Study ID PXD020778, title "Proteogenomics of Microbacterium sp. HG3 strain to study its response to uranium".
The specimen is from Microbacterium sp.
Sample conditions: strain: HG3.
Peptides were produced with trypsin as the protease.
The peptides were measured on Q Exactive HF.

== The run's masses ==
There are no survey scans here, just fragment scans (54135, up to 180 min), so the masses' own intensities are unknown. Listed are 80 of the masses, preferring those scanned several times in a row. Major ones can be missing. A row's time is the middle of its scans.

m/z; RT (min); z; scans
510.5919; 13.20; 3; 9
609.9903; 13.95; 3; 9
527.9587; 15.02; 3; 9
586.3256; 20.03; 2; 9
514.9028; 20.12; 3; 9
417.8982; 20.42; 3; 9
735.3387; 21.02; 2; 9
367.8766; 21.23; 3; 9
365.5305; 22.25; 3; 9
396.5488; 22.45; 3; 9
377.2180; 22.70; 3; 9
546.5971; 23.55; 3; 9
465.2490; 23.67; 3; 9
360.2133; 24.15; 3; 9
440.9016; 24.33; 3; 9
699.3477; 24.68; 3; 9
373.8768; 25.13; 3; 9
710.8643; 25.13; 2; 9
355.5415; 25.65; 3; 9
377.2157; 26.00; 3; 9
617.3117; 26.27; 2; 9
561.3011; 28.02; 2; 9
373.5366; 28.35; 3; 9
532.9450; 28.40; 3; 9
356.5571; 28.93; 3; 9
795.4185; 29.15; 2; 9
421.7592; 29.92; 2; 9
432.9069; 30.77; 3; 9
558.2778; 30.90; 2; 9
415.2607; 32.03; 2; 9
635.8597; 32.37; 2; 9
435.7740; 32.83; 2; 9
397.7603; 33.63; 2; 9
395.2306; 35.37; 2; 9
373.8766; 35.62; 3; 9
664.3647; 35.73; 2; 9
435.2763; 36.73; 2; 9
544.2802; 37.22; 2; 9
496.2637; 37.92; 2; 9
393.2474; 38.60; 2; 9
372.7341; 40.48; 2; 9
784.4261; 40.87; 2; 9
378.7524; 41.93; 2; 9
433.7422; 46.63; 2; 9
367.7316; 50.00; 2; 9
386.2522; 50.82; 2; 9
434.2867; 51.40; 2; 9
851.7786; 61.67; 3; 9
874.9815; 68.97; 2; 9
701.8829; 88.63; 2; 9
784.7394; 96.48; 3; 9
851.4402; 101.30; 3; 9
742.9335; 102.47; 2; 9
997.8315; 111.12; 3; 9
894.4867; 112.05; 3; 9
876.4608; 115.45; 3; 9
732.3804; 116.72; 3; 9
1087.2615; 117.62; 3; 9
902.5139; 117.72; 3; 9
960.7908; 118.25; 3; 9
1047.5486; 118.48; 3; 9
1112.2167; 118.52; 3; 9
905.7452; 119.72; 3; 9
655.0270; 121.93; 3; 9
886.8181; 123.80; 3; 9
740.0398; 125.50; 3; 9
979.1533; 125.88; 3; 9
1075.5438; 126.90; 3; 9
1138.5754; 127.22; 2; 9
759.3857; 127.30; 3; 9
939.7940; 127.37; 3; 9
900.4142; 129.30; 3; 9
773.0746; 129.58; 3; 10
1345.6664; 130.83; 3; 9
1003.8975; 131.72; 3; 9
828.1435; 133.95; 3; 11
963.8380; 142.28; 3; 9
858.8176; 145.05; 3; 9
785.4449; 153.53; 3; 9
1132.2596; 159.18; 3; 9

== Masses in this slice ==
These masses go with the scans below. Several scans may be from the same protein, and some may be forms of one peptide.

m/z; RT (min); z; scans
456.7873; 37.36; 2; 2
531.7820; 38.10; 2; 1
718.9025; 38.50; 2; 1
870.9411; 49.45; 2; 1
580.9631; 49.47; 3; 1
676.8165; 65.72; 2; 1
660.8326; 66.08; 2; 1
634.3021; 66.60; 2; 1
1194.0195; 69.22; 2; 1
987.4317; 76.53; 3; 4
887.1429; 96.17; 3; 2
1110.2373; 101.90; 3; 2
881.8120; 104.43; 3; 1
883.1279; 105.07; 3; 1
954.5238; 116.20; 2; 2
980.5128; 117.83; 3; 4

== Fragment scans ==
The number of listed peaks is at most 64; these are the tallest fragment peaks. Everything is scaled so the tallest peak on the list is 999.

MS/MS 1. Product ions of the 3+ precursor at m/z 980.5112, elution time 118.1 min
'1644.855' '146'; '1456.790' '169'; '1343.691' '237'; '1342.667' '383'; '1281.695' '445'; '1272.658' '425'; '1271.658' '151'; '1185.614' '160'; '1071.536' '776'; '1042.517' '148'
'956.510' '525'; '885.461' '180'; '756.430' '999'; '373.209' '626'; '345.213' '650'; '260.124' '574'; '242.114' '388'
Peptide call: TTGIPLSVTSAAENAAIASLDAEPELLER
Reliability: 90%
Alternatives: none close
Source protein: Aromatic amino acid aminotransferase (pat, A0A4Y4B141, Microbacterium maritypicum)
Fragment assignments: 242.114 (b3-H2O); 260.124 (b3); 345.213 (a4); 373.209 (b4); 756.430 (y6); 885.461 (y7); 956.510 (y8); 1071.536 (y9); 1271.658 (y11); 1342.667 (b14)

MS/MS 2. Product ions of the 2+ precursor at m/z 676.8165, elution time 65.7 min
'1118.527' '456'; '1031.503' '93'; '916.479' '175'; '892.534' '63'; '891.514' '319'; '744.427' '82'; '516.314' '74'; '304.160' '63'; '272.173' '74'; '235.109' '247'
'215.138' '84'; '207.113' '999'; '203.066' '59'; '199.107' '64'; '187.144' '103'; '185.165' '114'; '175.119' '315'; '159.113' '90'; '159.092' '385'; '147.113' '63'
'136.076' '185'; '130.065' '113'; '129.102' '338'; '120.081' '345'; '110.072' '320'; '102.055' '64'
Peptide call: SFSDGDLDLVER
Reliability: 90%
Alternatives: none close
Source protein: Phosphoglycerate dehydrogenase (F6W70_01600, A0AAD3X353, Microbacterium maritypicum)
Fragment assignments: 102.055 (imm E); 120.081 (imm F); 175.119 (y1); 203.066 (int(SD)); 207.113 (a2); 235.109 (b2); 304.160 (y2); 516.314 (y4); 744.427 (y6); 916.479 (y8); 1031.503 (y9); 1118.527 (y10)

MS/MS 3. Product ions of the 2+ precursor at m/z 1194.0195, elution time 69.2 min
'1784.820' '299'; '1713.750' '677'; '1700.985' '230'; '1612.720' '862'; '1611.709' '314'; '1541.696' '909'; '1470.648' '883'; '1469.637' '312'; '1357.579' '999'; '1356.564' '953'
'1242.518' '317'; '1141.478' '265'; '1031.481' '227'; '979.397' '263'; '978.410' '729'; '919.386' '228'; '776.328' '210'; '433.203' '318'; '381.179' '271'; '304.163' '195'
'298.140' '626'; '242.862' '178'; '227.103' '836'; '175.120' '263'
Peptide call: FDDPEATAALNTYANASSDEER
Reliability: 90%
Alternatives: none close
Fragment assignments: 175.120 (y1); 298.140 (int(PEA)); 304.163 (y2); 433.203 (y3); 978.410 (y9); 1031.481 (b10); 1141.478 (y10); 1242.518 (y11); 1356.564 (y12); 1469.637 (y13); 1611.709 (y15)

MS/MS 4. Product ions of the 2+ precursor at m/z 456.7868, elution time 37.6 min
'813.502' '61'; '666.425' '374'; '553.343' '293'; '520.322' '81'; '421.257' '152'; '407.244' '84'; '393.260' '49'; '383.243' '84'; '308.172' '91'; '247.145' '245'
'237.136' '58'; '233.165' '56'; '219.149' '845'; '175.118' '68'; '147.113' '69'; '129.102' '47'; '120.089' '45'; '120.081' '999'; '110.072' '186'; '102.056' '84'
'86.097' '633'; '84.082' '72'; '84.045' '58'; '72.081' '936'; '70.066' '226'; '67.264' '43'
Peptide call: VFLGLHVK
Reliability: 99%
Alternatives: none close
Source protein: GTPase Era (era, A0AAD4A0A9, Microbacterium maritypicum)
Fragment assignments: 72.081 (imm V); 84.082 (imm K-NH3); 86.097 (imm L/I); 110.072 (imm H); 120.081 (imm F); 129.102 (y1-H2O); 147.113 (y1); 219.149 (a2); 237.136 (int(HV)); 247.145 (b2); 308.172 (int(GLH)); 383.243 (y3); 407.244 (int(GLHV)); 421.257 (int(LGLH)); 553.343 (y5); 666.425 (y6); 813.502 (y7)

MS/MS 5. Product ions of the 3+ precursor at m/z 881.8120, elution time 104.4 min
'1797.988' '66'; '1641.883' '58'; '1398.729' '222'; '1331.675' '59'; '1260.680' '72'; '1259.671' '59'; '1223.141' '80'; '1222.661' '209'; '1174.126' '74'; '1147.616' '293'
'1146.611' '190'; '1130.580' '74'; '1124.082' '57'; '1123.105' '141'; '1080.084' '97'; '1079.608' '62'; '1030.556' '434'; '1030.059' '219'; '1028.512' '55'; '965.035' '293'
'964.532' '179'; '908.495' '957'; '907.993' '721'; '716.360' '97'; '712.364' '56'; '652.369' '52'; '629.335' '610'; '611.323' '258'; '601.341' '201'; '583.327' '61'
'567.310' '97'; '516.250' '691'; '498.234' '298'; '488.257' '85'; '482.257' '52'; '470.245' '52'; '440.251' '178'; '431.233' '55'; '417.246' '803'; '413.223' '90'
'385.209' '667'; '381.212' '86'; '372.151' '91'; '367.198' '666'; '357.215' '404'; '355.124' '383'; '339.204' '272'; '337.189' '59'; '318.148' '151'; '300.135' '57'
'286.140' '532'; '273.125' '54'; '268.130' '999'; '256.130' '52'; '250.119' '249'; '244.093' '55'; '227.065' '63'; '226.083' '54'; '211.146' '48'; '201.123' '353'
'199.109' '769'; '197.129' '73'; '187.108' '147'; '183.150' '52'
Peptide call: TVPTSVMLPASVLAGFTVRPSDLER
Reliability: 90%
Alternatives: none close
Fragment assignments: 201.123 (b2); 256.130 (int(PAS)); 268.130 (int(PTS-H2O)); 286.140 (int(PTS)); 300.135 (int(SVM-H2O)); 318.148 (int(SVM)); 381.212 (b4-H2O); 385.209 (int(VPTS)); 413.223 (int(MLPA)); 417.246 (y3); 431.233 (int(SVML)); 516.250 (int(PTSVM)); 567.310 (b6-H2O); 629.335 (int(PTSVML)); 716.360 (b7); 907.993 (y17^2); 908.495 (b9-H2O); 964.532 (b19^2); 965.035 (b19^2 iso1); 1030.059 (y19^2); 1030.556 (y19^2 iso1); 1123.105 (y21^2)

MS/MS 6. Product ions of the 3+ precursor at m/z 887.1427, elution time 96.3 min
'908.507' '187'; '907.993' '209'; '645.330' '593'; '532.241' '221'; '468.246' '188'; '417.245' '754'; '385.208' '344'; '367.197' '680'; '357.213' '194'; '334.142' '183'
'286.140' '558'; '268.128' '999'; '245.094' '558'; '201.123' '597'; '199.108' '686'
Relative to scan 5, this peptide measures about 15.99 Da heavier. Shared peaks include scan 5's b2, y3 and y17^2.
Peptide call: TVPTSVM[Oxidation]LPASVLAGFTVRPSDLER
Reliability: 60%
Alternatives: another sequence or form [40%]
Fragment assignments: 201.123 (b2); 268.128 (int(PTS-H2O)); 286.140 (int(PTS)); 334.142 (int(SVM[Oxidation])); 385.208 (int(VPTS)); 417.245 (y3); 468.246 (b5-H2O); 532.241 (int(PTSVM[Oxidation])); 645.330 (int(PTSVM[Oxidation]L)); 907.993 (y17^2)

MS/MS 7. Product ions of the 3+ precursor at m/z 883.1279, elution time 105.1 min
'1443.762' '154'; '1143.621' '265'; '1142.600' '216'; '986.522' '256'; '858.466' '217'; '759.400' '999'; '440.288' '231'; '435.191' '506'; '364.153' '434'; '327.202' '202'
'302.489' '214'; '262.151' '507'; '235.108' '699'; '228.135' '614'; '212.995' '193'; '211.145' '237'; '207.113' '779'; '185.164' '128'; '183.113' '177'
Peptide call: SFEAYPSLPLVAGATGVQVPLTADSR via the M+1 peak
Reliability: 65%
Alternatives: another sequence or form [35%]
Source protein: Aromatic amino acid aminotransferase (pat, A0A4Y4B141, Microbacterium maritypicum), if the peptide is right
Fragment assignments: 207.113 (a2); 211.145 (int(LP)); 228.135 (int(VQ)); 235.108 (b2); 262.151 (y2); 327.202 (int(VQV)); 364.153 (b3); 435.191 (b4); 759.400 (y7); 858.466 (y8); 986.522 (y9); 1142.600 (y11)

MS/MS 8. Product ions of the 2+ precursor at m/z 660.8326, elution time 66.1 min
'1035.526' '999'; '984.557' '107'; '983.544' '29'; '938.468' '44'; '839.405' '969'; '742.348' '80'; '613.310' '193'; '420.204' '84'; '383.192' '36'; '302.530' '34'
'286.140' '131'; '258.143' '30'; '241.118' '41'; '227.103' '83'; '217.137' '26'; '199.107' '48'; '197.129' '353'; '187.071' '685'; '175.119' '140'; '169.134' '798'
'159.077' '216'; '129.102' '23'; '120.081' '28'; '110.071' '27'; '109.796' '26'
Peptide call: DAVPVPEGFAYR
Reliability: 99%
Alternatives: none close
Fragment assignments: 120.081 (imm F); 159.077 (a2); 169.134 (int(VP-CO)); 175.119 (y1); 187.071 (b2); 197.129 (int(VP)); 199.107 (int(PE-CO)); 227.103 (int(PE)); 258.143 (a3); 286.140 (b3); 383.192 (b4); 420.204 (y7^2); 613.310 (y5); 742.348 (y6); 839.405 (y7); 938.468 (y8); 1035.526 (y9)

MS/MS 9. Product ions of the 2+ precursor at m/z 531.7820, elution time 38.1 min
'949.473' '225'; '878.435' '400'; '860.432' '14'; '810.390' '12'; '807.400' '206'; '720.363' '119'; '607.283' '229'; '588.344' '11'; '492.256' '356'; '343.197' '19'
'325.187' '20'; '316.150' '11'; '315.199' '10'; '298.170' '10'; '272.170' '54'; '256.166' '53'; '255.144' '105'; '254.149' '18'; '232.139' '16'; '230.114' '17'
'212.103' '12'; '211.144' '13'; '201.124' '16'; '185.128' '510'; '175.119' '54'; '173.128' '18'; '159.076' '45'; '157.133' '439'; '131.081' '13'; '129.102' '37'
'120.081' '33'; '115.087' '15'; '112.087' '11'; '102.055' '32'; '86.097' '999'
Peptide call: IAASLDGYPR
Reliability: 99%
Alternatives: none close
Source protein: GTPase Era (era, A0AAD4A0A9, Microbacterium maritypicum)
Fragment assignments: 86.097 (imm L/I); 112.087 (imm R-NH3); 131.081 (int(AS-CO)); 157.133 (a2); 159.076 (int(AS)); 173.128 (int(SL-CO)); 175.119 (y1); 185.128 (b2); 201.124 (int(SL)); 212.103 (int(AAS-H2O)); 230.114 (int(AAS)); 255.144 (y2-NH3); 256.166 (b3); 272.170 (y2); 316.150 (int(SLD)); 325.187 (b4-H2O); 343.197 (b4); 492.256 (y4); 607.283 (y5); 720.363 (y6); 807.400 (y7); 860.432 (y8-H2O); 878.435 (y8); 949.473 (y9)

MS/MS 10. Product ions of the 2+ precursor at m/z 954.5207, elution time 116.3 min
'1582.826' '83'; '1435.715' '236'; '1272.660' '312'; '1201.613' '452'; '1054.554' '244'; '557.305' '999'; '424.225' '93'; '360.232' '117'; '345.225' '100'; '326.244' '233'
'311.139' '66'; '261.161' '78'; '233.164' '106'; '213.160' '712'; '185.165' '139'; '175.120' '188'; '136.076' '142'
Peptide call: IVLFYAFTPLADPDAVR
Reliability: 99%
Alternatives: none close
Fragment assignments: 136.076 (imm Y); 175.120 (y1); 185.165 (a2); 213.160 (b2); 233.164 (int(LF-CO)); 261.161 (int(LF)); 311.139 (int(FY)); 326.244 (b3); 345.225 (y3); 360.232 (int(VLF)); 424.225 (int(LFY)); 557.305 (y5); 1054.554 (y10); 1201.613 (y11); 1272.660 (y12); 1435.715 (y13)

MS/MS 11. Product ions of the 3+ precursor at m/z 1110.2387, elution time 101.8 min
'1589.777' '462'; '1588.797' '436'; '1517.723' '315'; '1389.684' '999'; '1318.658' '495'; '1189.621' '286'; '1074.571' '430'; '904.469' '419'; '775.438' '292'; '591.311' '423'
Peptide call: SALSHFVSRDPEISVIAQAEDGLEAISTVER via the M+2 peak
Reliability: 90%
Alternatives: none close
Fragment assignments: 591.311 (y5); 775.438 (y7); 904.469 (y8); 1074.571 (y10); 1189.621 (y11); 1318.658 (y12); 1389.684 (y13); 1517.723 (y14); 1588.797 (y15)

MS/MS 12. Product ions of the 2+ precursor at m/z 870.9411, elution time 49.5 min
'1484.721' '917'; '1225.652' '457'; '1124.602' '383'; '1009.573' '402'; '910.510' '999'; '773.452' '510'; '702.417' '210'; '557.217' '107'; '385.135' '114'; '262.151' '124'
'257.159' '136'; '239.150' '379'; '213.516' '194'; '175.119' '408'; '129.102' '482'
Peptide call: EGTDLTDVHASIVVER
Reliability: 90%
Alternatives: none close
Source protein: GTPase Era (era, A0AAD4A0A9, Microbacterium maritypicum)
Fragment assignments: 175.119 (y1); 385.135 (b4-H2O); 702.417 (y6); 773.452 (y7); 910.510 (y8); 1009.573 (y9); 1124.602 (y10); 1225.652 (y11)

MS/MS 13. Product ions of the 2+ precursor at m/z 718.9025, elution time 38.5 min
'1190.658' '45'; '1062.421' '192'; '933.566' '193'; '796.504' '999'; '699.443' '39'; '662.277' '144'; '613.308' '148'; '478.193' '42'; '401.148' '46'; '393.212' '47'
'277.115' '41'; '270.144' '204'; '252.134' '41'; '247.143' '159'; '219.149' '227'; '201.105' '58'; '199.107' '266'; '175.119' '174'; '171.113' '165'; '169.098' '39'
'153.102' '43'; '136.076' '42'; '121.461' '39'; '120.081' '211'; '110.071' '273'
Peptide call: VFEQHPNVVVLR
Reliability: 90%
Alternatives: none close
Source protein: Aromatic amino acid aminotransferase (pat, A0A4Y4B141, Microbacterium maritypicum)
Fragment assignments: 110.071 (imm H); 120.081 (imm F); 175.119 (y1); 219.149 (a2); 247.143 (b2); 699.443 (y6); 796.504 (y7); 933.566 (y8); 1190.658 (y10)

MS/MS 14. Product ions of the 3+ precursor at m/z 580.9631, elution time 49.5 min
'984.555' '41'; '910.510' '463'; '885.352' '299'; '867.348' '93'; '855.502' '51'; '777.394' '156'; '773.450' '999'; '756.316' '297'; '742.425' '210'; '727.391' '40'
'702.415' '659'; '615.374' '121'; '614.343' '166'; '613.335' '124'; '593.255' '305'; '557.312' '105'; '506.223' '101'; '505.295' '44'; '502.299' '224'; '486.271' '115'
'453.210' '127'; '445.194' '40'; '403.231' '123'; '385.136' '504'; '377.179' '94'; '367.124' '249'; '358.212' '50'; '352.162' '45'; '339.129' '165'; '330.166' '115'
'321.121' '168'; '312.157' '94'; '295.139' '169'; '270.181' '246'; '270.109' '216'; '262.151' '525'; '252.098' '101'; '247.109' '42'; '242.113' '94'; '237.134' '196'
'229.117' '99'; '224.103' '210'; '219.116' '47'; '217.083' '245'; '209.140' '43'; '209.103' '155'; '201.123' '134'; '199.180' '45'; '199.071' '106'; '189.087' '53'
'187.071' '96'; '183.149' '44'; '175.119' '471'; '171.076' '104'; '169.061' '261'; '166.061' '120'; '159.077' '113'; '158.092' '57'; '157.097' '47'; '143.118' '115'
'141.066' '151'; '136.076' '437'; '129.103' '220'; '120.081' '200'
The same neutral mass as scan 12, in a different charge state and at about the same time. Shared peaks include that scan's y1, y6, y7 and y8.
Peptide call: EGTDLTDVHASIVVER
Reliability: 99%
Alternatives: none close
Source protein: GTPase Era (era, A0AAD4A0A9, Microbacterium maritypicum)
Fragment assignments: 158.092 (y1-NH3); 159.077 (a2); 169.061 (b2-H2O); 175.119 (y1); 187.071 (b2); 270.109 (b3-H2O); 312.157 (int(TDL-H2O)); 330.166 (int(TDL)); 352.162 (int(DVH)); 385.136 (b4-H2O); 403.231 (y3); 445.194 (int(DLTD)); 453.210 (int(TDVH)); 502.299 (y4); 505.295 (y9^2); 613.335 (y11^2); 615.374 (y5); 702.415 (y6); 727.391 (y13^2); 773.450 (y7); 910.510 (y8)
Probable co-eluting peptide: KQPLFAGIEYSEDSR [z=3] - 262.151 (y2); 377.179 (y3); 506.223 (y4); 593.255 (y5); 742.425 (b7); 756.316 (y6); 984.555 (b9)

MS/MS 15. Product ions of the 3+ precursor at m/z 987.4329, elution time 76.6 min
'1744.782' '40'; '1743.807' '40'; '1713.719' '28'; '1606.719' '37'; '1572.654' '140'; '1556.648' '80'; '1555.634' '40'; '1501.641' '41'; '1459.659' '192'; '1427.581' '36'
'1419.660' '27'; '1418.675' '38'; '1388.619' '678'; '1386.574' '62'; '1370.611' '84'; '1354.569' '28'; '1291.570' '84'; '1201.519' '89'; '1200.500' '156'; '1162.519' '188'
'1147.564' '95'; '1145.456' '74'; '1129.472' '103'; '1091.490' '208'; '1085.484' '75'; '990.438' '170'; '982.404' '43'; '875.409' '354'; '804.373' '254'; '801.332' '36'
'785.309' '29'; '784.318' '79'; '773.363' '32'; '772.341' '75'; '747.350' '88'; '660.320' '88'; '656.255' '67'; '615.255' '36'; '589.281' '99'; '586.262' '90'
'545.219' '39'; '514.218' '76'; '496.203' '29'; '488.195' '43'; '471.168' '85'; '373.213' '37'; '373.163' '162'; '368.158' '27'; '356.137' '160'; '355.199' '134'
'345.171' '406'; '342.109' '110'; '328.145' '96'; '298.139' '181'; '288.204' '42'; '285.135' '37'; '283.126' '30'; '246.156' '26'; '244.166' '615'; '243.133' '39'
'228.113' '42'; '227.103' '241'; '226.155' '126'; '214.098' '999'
Peptide call: WWDGQQWTEHFAPEATDAGSASEEPK
Reliability: 99%
Alternatives: none close
Fragment assignments: 226.155 (y2-H2O); 227.103 (int(PE)); 244.166 (y2); 285.135 (int(HF)); 298.139 (int(APE)); 345.171 (a2); 355.199 (y3-H2O); 368.158 (int(TEH)); 373.163 (b2); 373.213 (y3); 488.195 (b3); 514.218 (int(PEATD)); 545.219 (b4); 589.281 (y5); 656.255 (b5-NH3); 660.320 (y6); 747.350 (y7); 784.318 (b6-NH3); 801.332 (b6); 804.373 (y8); 875.409 (y9); 990.438 (y10); 1091.490 (y11); 1162.519 (y12); 1291.570 (y13); 1354.569 (b10); 1370.611 (y14-H2O); 1388.619 (y14); 1459.659 (y15); 1501.641 (b11); 1555.634 (b12-NH3); 1572.654 (b12); 1606.719 (y16); 1743.807 (y17)

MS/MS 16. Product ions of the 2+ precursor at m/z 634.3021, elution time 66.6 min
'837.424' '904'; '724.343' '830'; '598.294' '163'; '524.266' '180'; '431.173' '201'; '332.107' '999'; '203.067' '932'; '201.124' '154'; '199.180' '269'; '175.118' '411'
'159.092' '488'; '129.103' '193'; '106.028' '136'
Peptide call: SDEVIAEYWR
Reliability: 99%
Alternatives: none close
Fragment assignments: 159.092 (imm W); 175.118 (y1); 203.067 (b2); 332.107 (b3); 431.173 (b4); 524.266 (y3); 724.343 (y5); 837.424 (y6)

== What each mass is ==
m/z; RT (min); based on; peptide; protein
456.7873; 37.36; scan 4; VFLGLHVK; era
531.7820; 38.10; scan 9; IAASLDGYPR; era
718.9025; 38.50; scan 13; VFEQHPNVVVLR; pat
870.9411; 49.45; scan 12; EGTDLTDVHASIVVER; era
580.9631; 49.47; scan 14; EGTDLTDVHASIVVER; era
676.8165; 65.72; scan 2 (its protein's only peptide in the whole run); SFSDGDLDLVER; Phosphoglycerate dehydrogenase (A0AAD3X353) (rests on one peptide)
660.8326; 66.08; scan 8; DAVPVPEGFAYR; -
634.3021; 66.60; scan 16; SDEVIAEYWR; -
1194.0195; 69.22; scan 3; FDDPEATAALNTYANASSDEER; -
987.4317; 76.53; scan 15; WWDGQQWTEHFAPEATDAGSASEEPK; -
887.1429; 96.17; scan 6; TVPTSVM[Oxidation]LPASVLAGFTVRPSDLER (uncertain); -
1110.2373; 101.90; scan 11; SALSHFVSRDPEISVIAQAEDGLEAISTVER via the M+2 peak; -
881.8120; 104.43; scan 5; TVPTSVMLPASVLAGFTVRPSDLER; -
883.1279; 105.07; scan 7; SFEAYPSLPLVAGATGVQVPLTADSR via the M+1 peak (uncertain); pat, if the peptide is right
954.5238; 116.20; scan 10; IVLFYAFTPLADPDAVR; -
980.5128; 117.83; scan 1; TTGIPLSVTSAAENAAIASLDAEPELLER; pat

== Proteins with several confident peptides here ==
- Scans 1 and 13: 2 peptides of Aromatic amino acid aminotransferase (pat, A0A4Y4B141, Microbacterium maritypicum). These scans cover residues 222-233 and 261-289 of its 370 residues. Scan 7 may belong here too.
- Scans 4, 9, 12 and 14: 3 peptides of GTPase Era (era, A0AAD4A0A9, Microbacterium maritypicum). These scans cover residues 113-122, 231-246 and 280-287 of its 304 residues.